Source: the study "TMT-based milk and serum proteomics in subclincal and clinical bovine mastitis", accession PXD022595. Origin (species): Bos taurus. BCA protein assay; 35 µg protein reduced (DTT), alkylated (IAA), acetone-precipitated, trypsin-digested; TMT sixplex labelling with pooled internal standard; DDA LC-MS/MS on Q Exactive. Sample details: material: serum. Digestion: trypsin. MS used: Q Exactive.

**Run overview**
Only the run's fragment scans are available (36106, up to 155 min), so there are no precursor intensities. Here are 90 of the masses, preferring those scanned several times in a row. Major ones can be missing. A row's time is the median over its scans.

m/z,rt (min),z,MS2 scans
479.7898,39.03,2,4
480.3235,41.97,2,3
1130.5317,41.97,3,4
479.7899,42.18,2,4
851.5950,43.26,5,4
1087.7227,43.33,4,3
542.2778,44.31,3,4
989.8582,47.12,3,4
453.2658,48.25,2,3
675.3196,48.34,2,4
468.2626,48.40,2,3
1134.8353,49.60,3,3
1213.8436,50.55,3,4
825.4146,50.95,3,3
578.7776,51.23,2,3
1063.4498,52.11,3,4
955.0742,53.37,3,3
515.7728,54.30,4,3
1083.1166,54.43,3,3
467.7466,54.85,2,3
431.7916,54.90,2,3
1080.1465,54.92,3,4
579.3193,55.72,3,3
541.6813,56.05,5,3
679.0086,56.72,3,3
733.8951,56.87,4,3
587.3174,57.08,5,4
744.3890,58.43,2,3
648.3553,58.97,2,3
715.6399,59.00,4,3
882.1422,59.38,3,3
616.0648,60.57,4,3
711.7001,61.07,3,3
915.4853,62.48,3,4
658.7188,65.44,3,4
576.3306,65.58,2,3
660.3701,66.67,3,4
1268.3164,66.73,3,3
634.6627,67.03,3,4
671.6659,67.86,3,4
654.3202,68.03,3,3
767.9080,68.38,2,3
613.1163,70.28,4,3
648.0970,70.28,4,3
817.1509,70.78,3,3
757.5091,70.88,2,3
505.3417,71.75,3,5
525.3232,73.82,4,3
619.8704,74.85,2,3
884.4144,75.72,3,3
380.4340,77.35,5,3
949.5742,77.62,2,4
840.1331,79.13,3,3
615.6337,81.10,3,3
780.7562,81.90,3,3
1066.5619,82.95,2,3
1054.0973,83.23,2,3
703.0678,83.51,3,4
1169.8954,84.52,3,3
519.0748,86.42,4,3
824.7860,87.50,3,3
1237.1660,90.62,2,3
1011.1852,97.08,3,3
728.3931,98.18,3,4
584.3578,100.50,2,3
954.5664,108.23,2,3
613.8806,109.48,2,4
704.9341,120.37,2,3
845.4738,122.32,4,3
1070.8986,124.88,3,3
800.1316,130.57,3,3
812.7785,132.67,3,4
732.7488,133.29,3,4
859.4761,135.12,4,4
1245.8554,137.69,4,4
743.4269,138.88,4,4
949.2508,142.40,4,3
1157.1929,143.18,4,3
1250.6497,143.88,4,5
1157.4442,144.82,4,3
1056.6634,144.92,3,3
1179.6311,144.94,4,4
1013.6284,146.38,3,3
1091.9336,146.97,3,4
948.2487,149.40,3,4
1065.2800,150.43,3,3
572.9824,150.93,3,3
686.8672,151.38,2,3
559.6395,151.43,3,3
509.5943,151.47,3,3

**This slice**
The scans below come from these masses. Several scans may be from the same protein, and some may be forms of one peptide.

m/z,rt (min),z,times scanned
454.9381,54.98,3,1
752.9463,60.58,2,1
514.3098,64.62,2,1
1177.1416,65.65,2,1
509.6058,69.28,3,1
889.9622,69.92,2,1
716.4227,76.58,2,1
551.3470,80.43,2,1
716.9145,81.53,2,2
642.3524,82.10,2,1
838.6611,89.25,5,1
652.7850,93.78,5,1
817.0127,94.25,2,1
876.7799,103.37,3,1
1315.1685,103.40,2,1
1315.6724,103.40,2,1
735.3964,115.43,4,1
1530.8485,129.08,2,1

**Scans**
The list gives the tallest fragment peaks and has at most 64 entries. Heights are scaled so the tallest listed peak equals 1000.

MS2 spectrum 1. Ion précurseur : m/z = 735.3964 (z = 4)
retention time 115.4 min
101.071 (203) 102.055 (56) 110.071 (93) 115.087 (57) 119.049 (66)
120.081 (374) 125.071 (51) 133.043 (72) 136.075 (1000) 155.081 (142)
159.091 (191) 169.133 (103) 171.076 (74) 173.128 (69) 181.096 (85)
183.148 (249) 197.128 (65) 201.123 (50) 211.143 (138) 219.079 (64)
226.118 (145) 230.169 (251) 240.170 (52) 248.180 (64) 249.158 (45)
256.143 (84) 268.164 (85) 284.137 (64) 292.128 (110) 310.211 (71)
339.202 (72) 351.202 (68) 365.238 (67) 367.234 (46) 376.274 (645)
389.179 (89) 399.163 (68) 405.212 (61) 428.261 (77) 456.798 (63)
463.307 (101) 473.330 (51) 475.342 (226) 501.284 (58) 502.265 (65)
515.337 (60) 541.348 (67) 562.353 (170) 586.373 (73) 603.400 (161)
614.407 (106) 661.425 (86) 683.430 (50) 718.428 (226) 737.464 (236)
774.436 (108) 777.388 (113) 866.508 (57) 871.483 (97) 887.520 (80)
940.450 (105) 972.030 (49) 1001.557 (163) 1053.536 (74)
Ions assigned: 376.27 [y1 +K(+229.16)], 475.34 [y2 +V], 603.40 [y3 +Q], 718.43 [y4 +D], 1001.56 [y6 +PW], 501.28 [y6++], 777.39 [b6], 940.45 [b7 +Y], 1053.54 [b8 +L], 586.37 [y3-NH3], 351.20 [y4-NH3++], 155.08 [int GP], 183.15 [int PI-CO], 211.14 [int PI], 226.12 [int PQ], 256.14 [int PW-CO], 268.16 [int GPI], 284.14 [int PW], 292.13 [int QY], 310.21 [int PIV], 367.23 [int GPIV], 389.18 [int PQY], 399.16 [int PWD], 405.21 [int QYL], 502.27 [int PQYL], 101.07 [Q immonium], 120.08 [F immonium], 136.08 [Y immonium], 159.09 [W immonium], 230.17 [cleaved tag]
Candidate: FPQYLQYLYQGPIVLNPWDQVK(+229.16) (0.90)

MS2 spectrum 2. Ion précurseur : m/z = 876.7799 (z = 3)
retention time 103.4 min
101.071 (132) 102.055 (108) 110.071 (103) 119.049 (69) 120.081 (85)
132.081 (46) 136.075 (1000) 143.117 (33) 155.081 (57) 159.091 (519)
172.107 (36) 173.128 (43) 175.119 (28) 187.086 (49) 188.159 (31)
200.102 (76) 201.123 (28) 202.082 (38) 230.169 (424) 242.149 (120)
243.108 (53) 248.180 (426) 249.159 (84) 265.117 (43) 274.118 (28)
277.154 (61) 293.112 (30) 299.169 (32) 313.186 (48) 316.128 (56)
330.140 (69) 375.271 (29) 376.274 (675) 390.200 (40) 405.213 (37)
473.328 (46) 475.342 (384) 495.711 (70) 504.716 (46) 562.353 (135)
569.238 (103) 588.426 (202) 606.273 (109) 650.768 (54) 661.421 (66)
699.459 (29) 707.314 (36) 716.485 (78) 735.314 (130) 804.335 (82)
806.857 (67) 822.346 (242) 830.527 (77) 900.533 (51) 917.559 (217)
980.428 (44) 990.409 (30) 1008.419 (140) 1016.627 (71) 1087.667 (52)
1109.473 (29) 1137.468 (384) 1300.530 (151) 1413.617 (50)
Ions assigned: 376.27 [y1 +K(+229.16)], 475.34 [y2 +V], 588.43 [y3 +L], 716.49 [y4 +Q], 830.53 [y5 +N], 917.56 [y6 +S], 1016.63 [y7 +V], 1087.67 [y8 +A], 390.20 [b1 +(+229.16)-C(+57.02)], 606.27 [b3 +TD], 735.31 [b4 +E], 822.35 [b5 +S], 1008.42 [b6 +W], 1137.47 [b7 +E], 1300.53 [b8 +Y], 1413.62 [b9 +L], 699.46 [y4-NH3], 900.53 [y6-NH3], 804.34 [b5-H2O], 990.41 [b6-H2O], 980.43 [a6], 1109.47 [a7], 172.11 [int QA-CO], 200.10 [int QA], 202.08 [int SN], 242.15 [int LQ], 243.11 [int NQ], 249.16 [int YL-CO], 265.12 [int EY-CO], 274.12 [int SW], 277.15 [int YL], 293.11 [int EY], 299.17 [int QAV], 313.19 [int LQA], 316.13 [int WE], 330.14 [int SNQ], 405.21 [int YLQ], 101.07 [Q immonium], 102.06 [E immonium], 136.08 [Y immonium], 159.09 [W immonium], 230.17 [cleaved tag]
Candidate: (+229.16)-C(+57.02)TDESWEYLQAVSNQLVK(+229.16) (0.90)

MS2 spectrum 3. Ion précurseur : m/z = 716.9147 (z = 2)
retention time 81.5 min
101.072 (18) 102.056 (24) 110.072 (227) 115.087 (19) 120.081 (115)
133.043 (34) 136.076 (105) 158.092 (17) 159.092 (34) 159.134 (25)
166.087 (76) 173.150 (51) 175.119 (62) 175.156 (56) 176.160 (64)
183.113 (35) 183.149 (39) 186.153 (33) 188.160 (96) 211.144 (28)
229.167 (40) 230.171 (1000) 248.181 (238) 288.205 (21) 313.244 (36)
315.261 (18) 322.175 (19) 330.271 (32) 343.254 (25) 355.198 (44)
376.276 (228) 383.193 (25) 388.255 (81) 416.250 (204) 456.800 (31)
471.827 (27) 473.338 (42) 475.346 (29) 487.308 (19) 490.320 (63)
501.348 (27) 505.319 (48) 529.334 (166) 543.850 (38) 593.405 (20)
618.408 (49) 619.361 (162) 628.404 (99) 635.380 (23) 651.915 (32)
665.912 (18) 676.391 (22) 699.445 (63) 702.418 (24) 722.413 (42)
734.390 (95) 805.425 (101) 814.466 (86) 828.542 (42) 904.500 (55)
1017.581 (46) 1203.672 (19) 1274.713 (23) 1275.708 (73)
Ions assigned: 376.28 [y1 +K(+229.16)], 490.32 [y2 +N], 619.36 [y3 +E], 734.39 [y4 +N(+0.98)], 805.43 [y5 +A], 904.50 [y6 +V], 1017.58 [y7 +L], 416.25 [b1 +(+229.16)-W], 529.33 [b2 +L], 628.40 [b3 +V], 699.45 [b4 +A], 814.47 [b5 +N(+0.98)], 388.26 [a1], 102.06 [E immonium], 159.09 [W immonium], 230.17 [cleaved tag]
Candidate: (+229.16)-WLVAN(+0.98)ENK(+229.16) (0.99)

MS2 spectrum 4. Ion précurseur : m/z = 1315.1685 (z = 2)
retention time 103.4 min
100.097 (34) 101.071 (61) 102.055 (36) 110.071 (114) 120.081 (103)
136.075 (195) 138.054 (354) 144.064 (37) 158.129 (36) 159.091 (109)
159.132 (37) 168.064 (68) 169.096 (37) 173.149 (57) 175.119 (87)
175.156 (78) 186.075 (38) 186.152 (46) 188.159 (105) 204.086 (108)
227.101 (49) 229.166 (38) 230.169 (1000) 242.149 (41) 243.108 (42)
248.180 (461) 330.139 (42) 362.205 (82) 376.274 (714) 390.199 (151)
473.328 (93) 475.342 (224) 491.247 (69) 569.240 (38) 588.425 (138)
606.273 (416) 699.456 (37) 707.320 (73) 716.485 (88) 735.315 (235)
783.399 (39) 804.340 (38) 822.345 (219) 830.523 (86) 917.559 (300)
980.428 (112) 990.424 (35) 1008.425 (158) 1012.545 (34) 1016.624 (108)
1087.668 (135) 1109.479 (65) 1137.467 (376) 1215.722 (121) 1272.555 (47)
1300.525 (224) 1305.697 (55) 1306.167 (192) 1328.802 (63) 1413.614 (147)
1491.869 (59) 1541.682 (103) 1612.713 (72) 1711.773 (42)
Ions assigned: 376.27 [y1 +K(+229.16)], 475.34 [y2 +V], 588.43 [y3 +L], 716.49 [y4 +Q], 830.52 [y5 +N], 917.56 [y6 +S], 1016.62 [y7 +V], 1087.67 [y8 +A], 1215.72 [y9 +Q], 1328.80 [y10 +L], 1491.87 [y11 +Y], 390.20 [b1 +(+229.16)-C(+57.02)], 491.25 [b2 +T], 606.27 [b3 +D], 735.32 [b4 +E], 822.35 [b5 +S], 1008.43 [b6 +W], 1137.47 [b7 +E], 1300.53 [b8 +Y], 1413.61 [b9 +L], 1541.68 [b10 +Q], 1612.71 [b11 +A], 1711.77 [b12 +V], 699.46 [y4-NH3], 804.34 [b5-H2O], 990.42 [b6-H2O], 362.21 [a1], 707.32 [a4], 980.43 [a6], 1109.48 [a7], 1306.17 [parent-NH3++], 242.15 [int LQ], 243.11 [int NQ], 330.14 [int SNQ], 101.07 [Q immonium], 102.06 [E immonium], 136.08 [Y immonium], 159.09 [W immonium], 230.17 [cleaved tag]
Candidate: (+229.16)-C(+57.02)TDESWEYLQAVSNQLVK(+229.16) via the M+1 peak (0.99)

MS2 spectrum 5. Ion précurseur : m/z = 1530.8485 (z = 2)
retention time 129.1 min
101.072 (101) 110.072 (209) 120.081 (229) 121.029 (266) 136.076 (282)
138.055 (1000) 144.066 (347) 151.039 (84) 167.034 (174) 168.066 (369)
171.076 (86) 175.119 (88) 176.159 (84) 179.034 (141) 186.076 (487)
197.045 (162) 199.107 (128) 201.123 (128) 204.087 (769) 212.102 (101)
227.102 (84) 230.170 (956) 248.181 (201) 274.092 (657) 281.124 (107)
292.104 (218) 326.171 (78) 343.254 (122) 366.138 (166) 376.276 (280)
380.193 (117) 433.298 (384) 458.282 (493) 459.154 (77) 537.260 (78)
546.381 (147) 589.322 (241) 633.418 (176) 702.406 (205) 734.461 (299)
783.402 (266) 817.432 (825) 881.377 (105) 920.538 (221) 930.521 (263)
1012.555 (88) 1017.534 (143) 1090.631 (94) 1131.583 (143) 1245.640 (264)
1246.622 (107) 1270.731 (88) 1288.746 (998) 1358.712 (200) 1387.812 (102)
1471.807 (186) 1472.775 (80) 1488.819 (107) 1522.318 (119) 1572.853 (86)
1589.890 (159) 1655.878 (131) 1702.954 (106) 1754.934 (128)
Ions assigned: 376.28 [y1 +K(+229.16)], 433.30 [y2 +G], 546.38 [y3 +L], 633.42 [y4 +S], 734.46 [y5 +T], 920.54 [y6 +W], 1288.75 [y10], 1387.81 [y11 +V], 343.25 [b1 +(+229.16)-L], 458.28 [b2 +D], 589.32 [b3 +M], 702.41 [b4 +L], 817.43 [b5 +D], 930.52 [b6 +L], 1131.58 [b8 +SN], 1245.64 [b9 +N], 1358.71 [b10 +L], 1471.81 [b11 +L], 1572.85 [b12 +T], 1270.73 [y10-H2O], 1655.88 [b13-H2O], 199.11 [int PT], 201.12 [int LS], 230.17 [cleaved tag]
Candidate: (+229.16)-LDMLDLSNNLLTTVPTGLWTSLGK(+229.16) (0.90)

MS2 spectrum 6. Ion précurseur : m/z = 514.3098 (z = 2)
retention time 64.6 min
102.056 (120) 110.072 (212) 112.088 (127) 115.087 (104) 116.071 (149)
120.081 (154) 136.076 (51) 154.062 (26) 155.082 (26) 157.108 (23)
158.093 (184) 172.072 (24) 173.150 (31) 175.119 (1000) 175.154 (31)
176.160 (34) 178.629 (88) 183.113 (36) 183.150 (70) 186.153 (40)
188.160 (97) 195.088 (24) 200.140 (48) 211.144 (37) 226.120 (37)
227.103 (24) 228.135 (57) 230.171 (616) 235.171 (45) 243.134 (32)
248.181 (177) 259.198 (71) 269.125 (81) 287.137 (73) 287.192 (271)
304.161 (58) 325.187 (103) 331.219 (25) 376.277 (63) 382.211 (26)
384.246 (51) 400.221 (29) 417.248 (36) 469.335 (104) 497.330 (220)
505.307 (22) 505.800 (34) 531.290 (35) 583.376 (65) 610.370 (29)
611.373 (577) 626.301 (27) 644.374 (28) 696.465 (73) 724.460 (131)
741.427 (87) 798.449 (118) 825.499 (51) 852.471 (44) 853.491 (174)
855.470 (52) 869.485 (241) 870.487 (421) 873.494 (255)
Ions assigned: 175.12 [y1 +R], 304.16 [y2 +E], 417.25 [y3 +L], 531.29 [y4 +N], 644.37 [y5 +L], 741.43 [y6 +P], 287.19 [b1 +(+229.16)-G], 384.25 [b2 +P], 497.33 [b3 +L], 611.37 [b4 +N], 724.46 [b5 +L], 157.11 [y1-H2O], 158.09 [y1-NH3], 287.14 [y2-NH3], 400.22 [y3-NH3], 259.20 [a1], 469.34 [a3], 583.38 [a4], 696.47 [a5], 505.31 [parent-H2O++], 505.80 [parent-NH3++], 183.15 [int PL-CO], 200.14 [int LN-CO], 211.14 [int PL], 228.14 [int LN], 243.13 [int LE], 325.19 [int PLN], 102.06 [E immonium], 112.09 [R-NH3 immonium], 230.17 [cleaved tag]
Candidate: (+229.16)-GPLNLER (0.99)

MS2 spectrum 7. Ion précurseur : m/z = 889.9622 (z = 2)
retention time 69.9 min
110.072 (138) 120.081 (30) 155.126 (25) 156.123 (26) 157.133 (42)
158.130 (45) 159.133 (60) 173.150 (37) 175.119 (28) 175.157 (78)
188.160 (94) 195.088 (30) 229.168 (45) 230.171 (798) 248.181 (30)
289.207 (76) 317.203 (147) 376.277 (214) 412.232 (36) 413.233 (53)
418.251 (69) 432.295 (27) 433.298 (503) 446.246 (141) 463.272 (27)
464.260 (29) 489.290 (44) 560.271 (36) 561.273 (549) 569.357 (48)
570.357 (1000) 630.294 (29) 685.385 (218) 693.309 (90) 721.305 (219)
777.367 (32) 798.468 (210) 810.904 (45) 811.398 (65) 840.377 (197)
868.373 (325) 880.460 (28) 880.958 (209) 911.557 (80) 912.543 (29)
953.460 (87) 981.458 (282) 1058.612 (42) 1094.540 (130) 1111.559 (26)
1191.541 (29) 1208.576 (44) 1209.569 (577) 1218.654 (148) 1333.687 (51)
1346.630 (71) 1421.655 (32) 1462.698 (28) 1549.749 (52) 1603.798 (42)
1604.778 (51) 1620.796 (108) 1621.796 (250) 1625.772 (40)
Ions assigned: 376.28 [y1 +K(+229.16)], 433.30 [y2 +G], 570.36 [y3 +H], 685.39 [y4 +D], 798.47 [y5 +L], 911.56 [y6 +I], 1058.61 [y7 +F], 1218.65 [y8 +C(+57.02)], 1333.69 [y9 +D], 317.20 [b1 +(+229.16)-S], 446.25 [b2 +E], 561.27 [b3 +D], 721.31 [b4 +C(+57.02)], 868.37 [b5 +F], 981.46 [b6 +I], 1094.54 [b7 +L], 1209.57 [b8 +D], 1346.63 [b9 +H], 289.21 [a1], 418.25 [a2], 693.31 [a4], 840.38 [a5], 953.46 [a6], 880.96 [parent-H2O++], 195.09 [int HG], 110.07 [H immonium], 120.08 [F immonium], 230.17 [cleaved tag]
Candidate: (+229.16)-SEDC(+57.02)FILDHGK(+229.16) (0.99)

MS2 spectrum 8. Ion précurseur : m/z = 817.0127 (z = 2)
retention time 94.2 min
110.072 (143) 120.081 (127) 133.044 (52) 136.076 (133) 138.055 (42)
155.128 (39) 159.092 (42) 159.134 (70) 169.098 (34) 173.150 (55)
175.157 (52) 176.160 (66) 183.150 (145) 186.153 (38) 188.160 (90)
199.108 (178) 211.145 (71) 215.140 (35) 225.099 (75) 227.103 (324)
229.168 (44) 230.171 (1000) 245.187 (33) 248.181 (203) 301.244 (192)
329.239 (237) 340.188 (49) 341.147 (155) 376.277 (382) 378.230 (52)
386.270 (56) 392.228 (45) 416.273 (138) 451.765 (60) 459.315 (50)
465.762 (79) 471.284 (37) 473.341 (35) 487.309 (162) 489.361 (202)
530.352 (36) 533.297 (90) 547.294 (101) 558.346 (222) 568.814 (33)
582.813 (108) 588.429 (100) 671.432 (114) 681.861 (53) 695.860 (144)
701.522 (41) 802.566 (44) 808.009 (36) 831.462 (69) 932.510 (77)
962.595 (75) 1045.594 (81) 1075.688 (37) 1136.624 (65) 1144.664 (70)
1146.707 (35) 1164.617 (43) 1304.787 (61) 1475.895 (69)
Ions assigned: 376.28 [y1 +K(+229.16)], 489.36 [y2 +L], 588.43 [y3 +V], 802.57 [y5 +TL], 962.60 [y6 +C(+57.02)], 1075.69 [y7 +L], 1146.71 [y8 +A], 1304.79 [y10 +SA], 329.24 [b1 +(+229.16)-V], 416.27 [b2 +S], 487.31 [b3 +A], 558.35 [b4 +A], 671.43 [b5 +L], 831.46 [b6 +C(+57.02)], 932.51 [b7 +T], 1045.59 [b8 +L], 1144.66 [b9 +V], 301.24 [a1], 459.32 [a3], 530.35 [a4], 808.01 [parent-H2O++], 133.04 [C(cam) immonium], 230.17 [cleaved tag]
Candidate: (+229.16)-VSAALC(+57.02)TLVLK(+229.16) (0.99)

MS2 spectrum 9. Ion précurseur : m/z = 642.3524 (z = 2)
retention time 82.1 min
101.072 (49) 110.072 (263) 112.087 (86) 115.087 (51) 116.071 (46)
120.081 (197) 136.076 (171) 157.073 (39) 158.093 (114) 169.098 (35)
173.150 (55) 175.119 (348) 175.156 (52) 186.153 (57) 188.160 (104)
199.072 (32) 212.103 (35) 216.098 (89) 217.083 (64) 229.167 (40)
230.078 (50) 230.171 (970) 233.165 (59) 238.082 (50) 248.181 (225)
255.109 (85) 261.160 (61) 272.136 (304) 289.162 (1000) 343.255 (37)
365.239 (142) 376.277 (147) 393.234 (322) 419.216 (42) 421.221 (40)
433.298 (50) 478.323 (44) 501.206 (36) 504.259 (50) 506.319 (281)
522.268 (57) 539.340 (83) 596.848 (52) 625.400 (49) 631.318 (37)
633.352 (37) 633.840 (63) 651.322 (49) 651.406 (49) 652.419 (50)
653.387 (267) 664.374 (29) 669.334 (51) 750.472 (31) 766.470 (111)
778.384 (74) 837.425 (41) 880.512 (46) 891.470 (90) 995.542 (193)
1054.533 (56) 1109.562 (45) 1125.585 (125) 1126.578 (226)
Ions assigned: 175.12 [y1 +R], 289.16 [y2 +N], 631.32 [y5 +LND], 778.38 [y6 +F], 891.47 [y7 +L], 393.23 [b1 +(+229.16)-Y], 506.32 [b2 +L], 653.39 [b3 +F], 766.47 [b4 +L], 880.51 [b5 +N], 995.54 [b6 +D], 158.09 [y1-NH3], 272.14 [y2-NH3], 501.21 [y4-NH3], 365.24 [a1], 478.32 [a2], 633.35 [parent-H2O++], 633.84 [parent-NH3++], 230.08 [int ND], 233.17 [int LF-CO], 261.16 [int LF], 112.09 [R-NH3 immonium], 120.08 [F immonium], 136.08 [Y immonium], 230.17 [cleaved tag]
Candidate: (+229.16)-YLFLNDNR (0.99)

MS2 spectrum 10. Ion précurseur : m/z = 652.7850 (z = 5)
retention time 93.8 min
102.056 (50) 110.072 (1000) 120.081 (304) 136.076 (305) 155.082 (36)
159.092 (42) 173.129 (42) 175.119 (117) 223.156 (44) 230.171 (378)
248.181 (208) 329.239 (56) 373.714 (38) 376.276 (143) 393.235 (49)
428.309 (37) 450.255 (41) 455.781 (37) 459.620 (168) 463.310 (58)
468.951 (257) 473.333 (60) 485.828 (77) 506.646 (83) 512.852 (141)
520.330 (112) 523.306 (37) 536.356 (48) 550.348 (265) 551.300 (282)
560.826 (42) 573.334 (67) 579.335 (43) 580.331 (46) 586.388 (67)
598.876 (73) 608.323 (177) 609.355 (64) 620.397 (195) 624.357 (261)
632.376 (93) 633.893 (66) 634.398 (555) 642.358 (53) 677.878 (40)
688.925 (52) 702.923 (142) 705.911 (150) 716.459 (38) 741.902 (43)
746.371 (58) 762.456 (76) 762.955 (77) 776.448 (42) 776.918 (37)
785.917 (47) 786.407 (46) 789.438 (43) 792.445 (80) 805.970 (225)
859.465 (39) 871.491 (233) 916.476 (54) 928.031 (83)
Ions assigned: 175.12 [y1 +R], 792.45 [y6], 632.38 [y9++ +GGK(+229.16)], 705.91 [y10++ +F], 762.46 [y11++ +L], 805.97 [y12++ +S], 871.49 [y13++ +M], 928.03 [y14++ +L], 329.24 [b1 +(+229.16)-V], 428.31 [b2 +V], 485.83 [b5++ +QGK(+229.16)], 550.35 [b6++ +E], 598.88 [b7++ +P], 634.40 [b8++ +A], 702.92 [b9++ +H], 468.95 [b9+++], 506.65 [b10+++ +L], 579.34 [b12+++ +MS], 102.06 [E immonium], 110.07 [H immonium], 120.08 [F immonium], 136.08 [Y immonium], 230.17 [cleaved tag], 762.96 [y11++ M+1]
Candidate: (+229.16)-VVQGK(+229.16)EPAHLMSLFGGK(+229.16)PMIIYR via the M+1 peak (0.99)

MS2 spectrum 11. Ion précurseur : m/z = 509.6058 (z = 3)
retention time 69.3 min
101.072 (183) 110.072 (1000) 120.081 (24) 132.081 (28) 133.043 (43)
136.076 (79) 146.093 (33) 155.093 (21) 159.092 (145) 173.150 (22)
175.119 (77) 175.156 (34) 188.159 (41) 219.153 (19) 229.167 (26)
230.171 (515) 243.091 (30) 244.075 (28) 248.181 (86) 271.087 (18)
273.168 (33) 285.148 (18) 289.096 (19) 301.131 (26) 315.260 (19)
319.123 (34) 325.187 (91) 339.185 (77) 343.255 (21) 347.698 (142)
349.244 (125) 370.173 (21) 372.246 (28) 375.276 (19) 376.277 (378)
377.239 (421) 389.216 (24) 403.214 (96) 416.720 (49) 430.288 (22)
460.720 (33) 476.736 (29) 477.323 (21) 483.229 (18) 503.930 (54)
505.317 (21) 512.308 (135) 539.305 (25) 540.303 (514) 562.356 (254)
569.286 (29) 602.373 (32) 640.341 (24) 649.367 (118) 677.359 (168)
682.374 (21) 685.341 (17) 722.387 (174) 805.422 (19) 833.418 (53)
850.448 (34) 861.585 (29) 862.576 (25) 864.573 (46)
Ions assigned: 376.28 [y1 +K(+229.16)], 562.36 [y2 +W], 722.39 [y3 +C(+57.02)], 850.45 [y4 +Q], 377.24 [b1 +(+229.16)-F], 540.30 [b2 +Y], 677.36 [b3 +H], 339.19 [b3++], 805.42 [b4 +Q], 403.21 [b4++], 483.23 [b5++ +C(+57.02)], 273.17 [y2-NH3++], 833.42 [y4-NH3], 349.24 [a1], 512.31 [a2], 649.37 [a3], 503.93 [parent-NH3+++], 289.10 [int QC(+57.02)], 301.13 [int YH], 101.07 [Q immonium], 110.07 [H immonium], 120.08 [F immonium], 133.04 [C(cam) immonium], 136.08 [Y immonium], 159.09 [W immonium], 230.17 [cleaved tag]
Candidate: (+229.16)-FYHQC(+57.02)WK(+229.16) (0.99)

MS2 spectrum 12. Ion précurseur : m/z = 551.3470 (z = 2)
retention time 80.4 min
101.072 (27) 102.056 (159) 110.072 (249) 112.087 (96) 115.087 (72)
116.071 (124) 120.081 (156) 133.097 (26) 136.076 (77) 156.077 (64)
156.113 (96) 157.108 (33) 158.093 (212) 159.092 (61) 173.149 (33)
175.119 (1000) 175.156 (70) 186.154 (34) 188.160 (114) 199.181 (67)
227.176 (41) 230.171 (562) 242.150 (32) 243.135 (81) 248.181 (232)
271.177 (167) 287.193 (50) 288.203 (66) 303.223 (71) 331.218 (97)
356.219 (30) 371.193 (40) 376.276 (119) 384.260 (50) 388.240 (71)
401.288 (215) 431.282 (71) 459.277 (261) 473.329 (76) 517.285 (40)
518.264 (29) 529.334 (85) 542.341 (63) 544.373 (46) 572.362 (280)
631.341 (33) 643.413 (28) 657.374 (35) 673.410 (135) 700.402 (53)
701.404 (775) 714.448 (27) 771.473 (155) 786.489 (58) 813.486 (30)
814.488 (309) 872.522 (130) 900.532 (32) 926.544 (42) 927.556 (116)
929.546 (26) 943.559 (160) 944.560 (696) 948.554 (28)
Ions assigned: 175.12 [y1 +R], 288.20 [y2 +L], 401.29 [y3 +L], 643.41 [y5 +LE], 714.45 [y6 +A], 771.47 [y7 +G], 331.22 [b1 +(+229.16)-T], 388.24 [b2 +G], 459.28 [b3 +A], 572.36 [b4 +L], 701.40 [b5 +E], 814.49 [b6 +L], 157.11 [y1-H2O], 158.09 [y1-NH3], 271.18 [y2-NH3], 384.26 [y3-NH3], 303.22 [a1], 431.28 [a3], 673.41 [a5], 786.49 [a6], 542.34 [parent-H2O++], 199.18 [int LL-CO], 227.18 [int LL], 242.15 [int GAL], 243.14 [int LE], 356.22 [int LEL], 371.19 [int GALE], 102.06 [E immonium], 112.09 [R-NH3 immonium], 230.17 [cleaved tag]
Candidate: (+229.16)-TGALELLR (0.99)

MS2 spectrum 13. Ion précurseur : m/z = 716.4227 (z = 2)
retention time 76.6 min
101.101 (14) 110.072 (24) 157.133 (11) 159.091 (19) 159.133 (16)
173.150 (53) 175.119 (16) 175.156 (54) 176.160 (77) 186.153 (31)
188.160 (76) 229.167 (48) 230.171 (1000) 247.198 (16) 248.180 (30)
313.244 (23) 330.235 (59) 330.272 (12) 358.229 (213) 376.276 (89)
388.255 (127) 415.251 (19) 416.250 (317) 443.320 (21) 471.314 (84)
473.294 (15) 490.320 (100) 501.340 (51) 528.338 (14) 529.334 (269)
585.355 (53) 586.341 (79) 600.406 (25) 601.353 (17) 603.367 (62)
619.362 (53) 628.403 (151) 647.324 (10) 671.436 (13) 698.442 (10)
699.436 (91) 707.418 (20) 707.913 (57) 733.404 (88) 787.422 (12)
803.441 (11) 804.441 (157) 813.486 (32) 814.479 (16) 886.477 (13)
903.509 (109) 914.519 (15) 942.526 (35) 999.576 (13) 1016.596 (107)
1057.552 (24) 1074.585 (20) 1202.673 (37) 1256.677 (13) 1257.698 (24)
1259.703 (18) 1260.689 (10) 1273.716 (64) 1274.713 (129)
Relative to scan 3, the neutral mass is about 0.98 Da lighter. Shared peaks include that scan's b1, b2, b3, b4, y1, y2 and y3. Shifted by that mass: scan 3's b5 to 813.49, y4 to 733.40, y5 to 804.44, y6 to 903.51, y7 to 1016.60.
Ions assigned: 376.28 [y1 +K(+229.16)], 490.32 [y2 +N], 619.36 [y3 +E], 733.40 [y4 +N], 804.44 [y5 +A], 903.51 [y6 +V], 1016.60 [y7 +L], 416.25 [b1 +(+229.16)-W], 529.33 [b2 +L], 628.40 [b3 +V], 699.44 [b4 +A], 813.49 [b5 +N], 942.53 [b6 +E], 473.29 [y2-NH3], 601.35 [y3-H2O], 787.42 [y5-NH3], 886.48 [y6-NH3], 999.58 [y7-NH3], 388.26 [a1], 501.34 [a2], 600.41 [a3], 707.42 [parent-H2O++], 707.91 [parent-NH3++], 159.09 [W immonium], 230.17 [cleaved tag]
Candidate: (+229.16)-WLVANENK(+229.16) (0.99)

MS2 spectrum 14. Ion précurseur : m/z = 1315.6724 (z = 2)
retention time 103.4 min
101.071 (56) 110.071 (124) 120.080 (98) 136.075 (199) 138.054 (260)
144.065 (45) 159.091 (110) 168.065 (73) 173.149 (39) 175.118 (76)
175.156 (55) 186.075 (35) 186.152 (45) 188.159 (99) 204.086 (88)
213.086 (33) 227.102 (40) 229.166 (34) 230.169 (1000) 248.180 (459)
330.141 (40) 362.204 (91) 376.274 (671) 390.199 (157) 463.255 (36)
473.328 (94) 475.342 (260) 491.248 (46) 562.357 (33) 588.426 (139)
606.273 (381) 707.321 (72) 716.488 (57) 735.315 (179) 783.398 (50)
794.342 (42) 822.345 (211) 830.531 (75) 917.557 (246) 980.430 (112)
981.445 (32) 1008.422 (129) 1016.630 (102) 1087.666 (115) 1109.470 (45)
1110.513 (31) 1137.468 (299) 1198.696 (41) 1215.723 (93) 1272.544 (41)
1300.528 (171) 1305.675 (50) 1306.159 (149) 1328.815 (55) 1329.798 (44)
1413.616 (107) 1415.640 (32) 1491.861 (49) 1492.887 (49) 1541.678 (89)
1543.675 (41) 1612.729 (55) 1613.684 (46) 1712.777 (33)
Ions assigned: 376.27 [y1 +K(+229.16)], 475.34 [y2 +V], 588.43 [y3 +L], 716.49 [y4 +Q], 830.53 [y5 +N], 917.56 [y6 +S], 1016.63 [y7 +V], 1087.67 [y8 +A], 1215.72 [y9 +Q], 1328.82 [y10 +L], 1491.86 [y11 +Y], 390.20 [b1 +(+229.16)-C(+57.02)], 491.25 [b2 +T], 606.27 [b3 +D], 735.32 [b4 +E], 822.35 [b5 +S], 1008.42 [b6 +W], 1137.47 [b7 +E], 1300.53 [b8 +Y], 1413.62 [b9 +L], 1541.68 [b10 +Q], 1612.73 [b11 +A], 1198.70 [y9-NH3], 362.20 [a1], 463.26 [a2], 707.32 [a4], 980.43 [a6], 1109.47 [a7], 1272.54 [a8], 1305.68 [parent-H2O++], 1306.16 [parent-NH3++], 330.14 [int SNQ], 101.07 [Q immonium], 136.08 [Y immonium], 159.09 [W immonium], 230.17 [cleaved tag]
Candidate: (+229.16)-C(+57.02)TDESWEYLQAVSNQLVK(+229.16) via the M+2 peak (0.99)

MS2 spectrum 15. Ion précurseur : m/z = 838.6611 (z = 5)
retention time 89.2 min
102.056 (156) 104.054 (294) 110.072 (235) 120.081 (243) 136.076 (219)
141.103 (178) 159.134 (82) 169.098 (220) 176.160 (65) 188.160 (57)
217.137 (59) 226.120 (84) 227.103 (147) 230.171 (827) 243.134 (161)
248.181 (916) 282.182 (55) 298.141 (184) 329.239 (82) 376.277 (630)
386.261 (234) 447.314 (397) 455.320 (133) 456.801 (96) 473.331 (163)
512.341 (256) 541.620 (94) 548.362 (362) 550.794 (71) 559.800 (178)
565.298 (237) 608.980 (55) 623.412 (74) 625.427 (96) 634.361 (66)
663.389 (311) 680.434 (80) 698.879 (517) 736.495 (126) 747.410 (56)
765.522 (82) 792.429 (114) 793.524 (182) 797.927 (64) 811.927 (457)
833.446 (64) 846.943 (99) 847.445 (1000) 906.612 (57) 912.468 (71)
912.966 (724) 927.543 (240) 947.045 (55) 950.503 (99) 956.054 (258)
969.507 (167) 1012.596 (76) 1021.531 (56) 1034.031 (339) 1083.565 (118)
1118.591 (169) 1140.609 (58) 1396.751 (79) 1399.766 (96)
Ions assigned: 376.28 [y1 +K(+229.16)], 447.31 [y2 +A], 548.36 [y3 +T], 663.39 [y4 +D], 792.43 [y5 +E], 950.50 [y7 +GT], 1021.53 [y8 +A], 1118.59 [y9 +P], 559.80 [y9++], 1399.77 [y12 +PAL], 927.54 [y14++ +PK(+229.16)], 956.05 [y15++ +G], 1012.60 [y16++ +L], 550.79 [y9-H2O++], 947.05 [y15-H2O++], 226.12 [int PAG], 282.18 [int PAL], 298.14 [int AEP], 512.34 [int GPK(+229.16)], 623.41 [int PK(+229.16)PA], 625.43 [int LGPK(+229.16)], 736.50 [int PK(+229.16)PAL], 102.06 [E immonium], 104.05 [M immonium], 110.07 [H immonium], 230.17 [cleaved tag]
Candidate: (+229.16)-ARVHVSEEGAEPEAMLEVLGPK(+229.16)PALPAGTEDTAK(+229.16) via the M+2 peak (0.90)

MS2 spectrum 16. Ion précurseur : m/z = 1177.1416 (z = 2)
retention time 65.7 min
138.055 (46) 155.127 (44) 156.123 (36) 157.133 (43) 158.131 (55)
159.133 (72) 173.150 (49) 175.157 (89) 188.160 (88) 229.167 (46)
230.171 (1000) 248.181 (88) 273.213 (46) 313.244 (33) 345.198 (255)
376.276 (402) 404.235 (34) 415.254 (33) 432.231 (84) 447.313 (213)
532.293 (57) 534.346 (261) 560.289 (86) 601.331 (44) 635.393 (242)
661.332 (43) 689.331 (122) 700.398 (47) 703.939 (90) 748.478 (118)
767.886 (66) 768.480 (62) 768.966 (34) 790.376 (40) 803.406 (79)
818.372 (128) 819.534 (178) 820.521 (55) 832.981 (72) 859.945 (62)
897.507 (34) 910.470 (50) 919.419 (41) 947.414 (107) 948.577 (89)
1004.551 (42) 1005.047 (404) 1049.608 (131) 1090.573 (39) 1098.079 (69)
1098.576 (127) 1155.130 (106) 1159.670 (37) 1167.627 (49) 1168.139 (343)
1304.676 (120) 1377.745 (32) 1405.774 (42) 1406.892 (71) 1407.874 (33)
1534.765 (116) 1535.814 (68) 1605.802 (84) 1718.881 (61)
Ions assigned: 376.28 [y1 +K(+229.16)], 447.31 [y2 +A], 534.35 [y3 +S], 635.39 [y4 +T], 748.48 [y5 +L], 1049.61 [y8 +TEA], 703.94 [y9++ +K(+229.16)], 832.98 [y11++ +EE], 897.51 [y12++ +E], 1005.05 [y14++ +SQ], 345.20 [b1 +(+229.16)-D], 432.23 [b2 +S], 560.29 [b3 +Q], 689.33 [b4 +E], 818.37 [b5 +E], 947.41 [b6 +E], 1304.68 [b7 +K(+229.16)], 1534.77 [b9 +TE], 767.89 [b9++], 1605.80 [b10 +A], 803.41 [b10++], 1718.88 [b11 +L], 859.95 [b11++], 910.47 [b12++ +T], 404.24 [a2], 532.29 [a3], 661.33 [a4], 790.38 [a5], 919.42 [a6], 1168.14 [parent-H2O++], 230.17 [cleaved tag]
Candidate: (+229.16)-DSQEEEK(+229.16)TEALTSAK(+229.16) (0.99)

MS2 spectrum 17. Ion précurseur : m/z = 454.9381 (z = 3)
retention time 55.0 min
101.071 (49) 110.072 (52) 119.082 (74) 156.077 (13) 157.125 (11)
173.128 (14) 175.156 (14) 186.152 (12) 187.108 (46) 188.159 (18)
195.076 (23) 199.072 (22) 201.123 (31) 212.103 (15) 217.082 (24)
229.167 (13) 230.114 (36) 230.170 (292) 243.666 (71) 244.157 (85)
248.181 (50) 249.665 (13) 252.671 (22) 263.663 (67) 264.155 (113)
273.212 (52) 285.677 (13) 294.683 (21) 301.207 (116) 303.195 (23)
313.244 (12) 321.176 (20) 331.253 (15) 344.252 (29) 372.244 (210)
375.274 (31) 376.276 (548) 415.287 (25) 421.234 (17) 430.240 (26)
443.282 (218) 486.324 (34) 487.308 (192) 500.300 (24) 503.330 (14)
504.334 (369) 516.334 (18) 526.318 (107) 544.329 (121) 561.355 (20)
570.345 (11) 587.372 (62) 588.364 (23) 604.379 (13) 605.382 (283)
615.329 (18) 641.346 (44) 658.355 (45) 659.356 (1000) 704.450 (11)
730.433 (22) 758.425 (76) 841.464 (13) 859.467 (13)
Ions assigned: 376.28 [y1 +K(+229.16)], 504.33 [y2 +Q], 252.67 [y2++], 605.38 [y3 +T], 303.20 [y3++], 704.45 [y4 +V], 301.21 [b1 +(+229.16)-A], 372.24 [b2 +A], 443.28 [b3 +A], 544.33 [b4 +T], 659.36 [b5 +D], 758.43 [b6 +V], 859.47 [b7 +T], 486.32 [y2-H2O], 487.31 [y2-NH3], 244.16 [y2-NH3++], 587.37 [y3-H2O], 294.68 [y3-NH3++], 526.32 [b4-H2O], 641.35 [b5-H2O], 841.46 [b7-H2O], 273.21 [a1], 344.25 [a2], 415.29 [a3], 516.33 [a4], 730.43 [a6], 173.13 [int VT-CO], 199.07 [int TD-H2O], 201.12 [int VT], 212.10 [int TQ-H2O], 217.08 [int TD], 230.11 [int TQ], 101.07 [Q immonium], 230.17 [cleaved tag]
Candidate: (+229.16)-AAATDVTQK(+229.16) (0.99)

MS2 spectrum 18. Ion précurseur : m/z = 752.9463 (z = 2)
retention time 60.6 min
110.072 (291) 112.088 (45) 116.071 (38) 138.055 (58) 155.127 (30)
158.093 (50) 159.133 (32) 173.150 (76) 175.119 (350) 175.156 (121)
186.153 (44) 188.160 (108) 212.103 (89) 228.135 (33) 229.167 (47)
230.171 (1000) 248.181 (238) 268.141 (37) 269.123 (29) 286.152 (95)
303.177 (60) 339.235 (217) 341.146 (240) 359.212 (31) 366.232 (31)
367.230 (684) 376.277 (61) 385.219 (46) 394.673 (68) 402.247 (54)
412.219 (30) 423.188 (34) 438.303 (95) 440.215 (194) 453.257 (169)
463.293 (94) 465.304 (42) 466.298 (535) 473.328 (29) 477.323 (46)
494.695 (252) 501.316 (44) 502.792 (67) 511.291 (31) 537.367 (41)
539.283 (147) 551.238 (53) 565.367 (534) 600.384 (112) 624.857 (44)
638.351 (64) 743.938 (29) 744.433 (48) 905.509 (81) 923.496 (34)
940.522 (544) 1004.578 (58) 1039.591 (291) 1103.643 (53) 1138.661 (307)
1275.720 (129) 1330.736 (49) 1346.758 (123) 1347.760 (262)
Ions assigned: 175.12 [y1 +R], 303.18 [y2 +Q], 402.25 [y3 +V], 501.32 [y4 +V], 600.38 [y5 +V], 940.52 [y8 +PNE], 1039.59 [y9 +V], 1138.66 [y10 +V], 367.23 [b1 +(+229.16)-H], 466.30 [b2 +V], 565.37 [b3 +V], 905.51 [b6 +PNE], 453.26 [b6++], 1004.58 [b7 +V], 502.79 [b7++], 1103.64 [b8 +V], 158.09 [y1-NH3], 286.15 [y2-NH3], 385.22 [y3-NH3], 923.50 [y8-NH3], 511.29 [y9-H2O++], 339.24 [a1], 438.30 [a2], 537.37 [a3], 743.94 [parent-H2O++], 744.43 [parent-NH3++], 212.10 [int PN], 228.14 [int VQ], 341.15 [int PNE], 440.22 [int VPNE], 539.28 [int PNEVV], 638.35 [int PNEVVV], 110.07 [H immonium], 112.09 [R-NH3 immonium], 230.17 [cleaved tag]
Candidate: (+229.16)-HVVPNEVVVQR (0.99)

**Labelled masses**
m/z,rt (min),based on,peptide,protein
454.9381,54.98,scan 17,(+229.16)-AAATDVTQK(+229.16),ApoN
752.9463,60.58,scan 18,(+229.16)-HVVPNEVVVQR,GSN
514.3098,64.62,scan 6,(+229.16)-GPLNLER,LRG1
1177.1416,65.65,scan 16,(+229.16)-DSQEEEK(+229.16)TEALTSAK(+229.16),GSN
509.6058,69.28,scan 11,(+229.16)-FYHQC(+57.02)WK(+229.16),CD59
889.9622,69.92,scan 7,(+229.16)-SEDC(+57.02)FILDHGK(+229.16),GSN
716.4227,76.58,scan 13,(+229.16)-WLVANENK(+229.16),LRG1
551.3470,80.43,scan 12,(+229.16)-TGALELLR,GSN
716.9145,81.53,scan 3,(+229.16)-WLVAN(+0.98)ENK(+229.16),LRG1
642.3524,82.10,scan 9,(+229.16)-YLFLNDNR,LRG1
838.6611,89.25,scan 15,(+229.16)-ARVHVSEEGAEPEAMLEVLGPK(+229.16)PALPAGTEDTAK(+229.16) via the M+2 peak,GSN
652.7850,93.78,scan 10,(+229.16)-VVQGK(+229.16)EPAHLMSLFGGK(+229.16)PMIIYR via the M+1 peak,GSN
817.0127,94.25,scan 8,(+229.16)-VSAALC(+57.02)TLVLK(+229.16),LRG1
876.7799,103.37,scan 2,(+229.16)-C(+57.02)TDESWEYLQAVSNQLVK(+229.16),ApoN
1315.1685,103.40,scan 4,(+229.16)-C(+57.02)TDESWEYLQAVSNQLVK(+229.16) via the M+1 peak,ApoN
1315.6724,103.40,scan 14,(+229.16)-C(+57.02)TDESWEYLQAVSNQLVK(+229.16) via the M+2 peak,ApoN
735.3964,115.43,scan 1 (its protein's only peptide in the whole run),FPQYLQYLYQGPIVLNPWDQVK(+229.16),CSN1S2 (rests on one peptide)
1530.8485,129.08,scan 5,(+229.16)-LDMLDLSNNLLTTVPTGLWTSLGK(+229.16),LRG1

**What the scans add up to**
- Scans 2, 4, 14 and 17: 2 peptides of Ovarian and testicular apolipoprotein N (ApoN, Q68RU0). These scans cover residues 191-217 of its 259 residues.
- Scans 3, 5, 6, 8, 9 and 13: 5 peptides of Leucine rich alpha-2-glycoprotein 1 (LRG1, A0AAA9TBW3). These scans cover residues 150-160, 222-228, 252-259, 274-297 and 325-332 of its 359 residues.
- Scans 7, 10, 12, 15, 16 and 18: 6 peptides of Gelsolin (GSN, Q3SX14). These scans cover residues 127-137, 205-238, 277-287, 475-497, 565-572 and 663-677 of its 731 residues.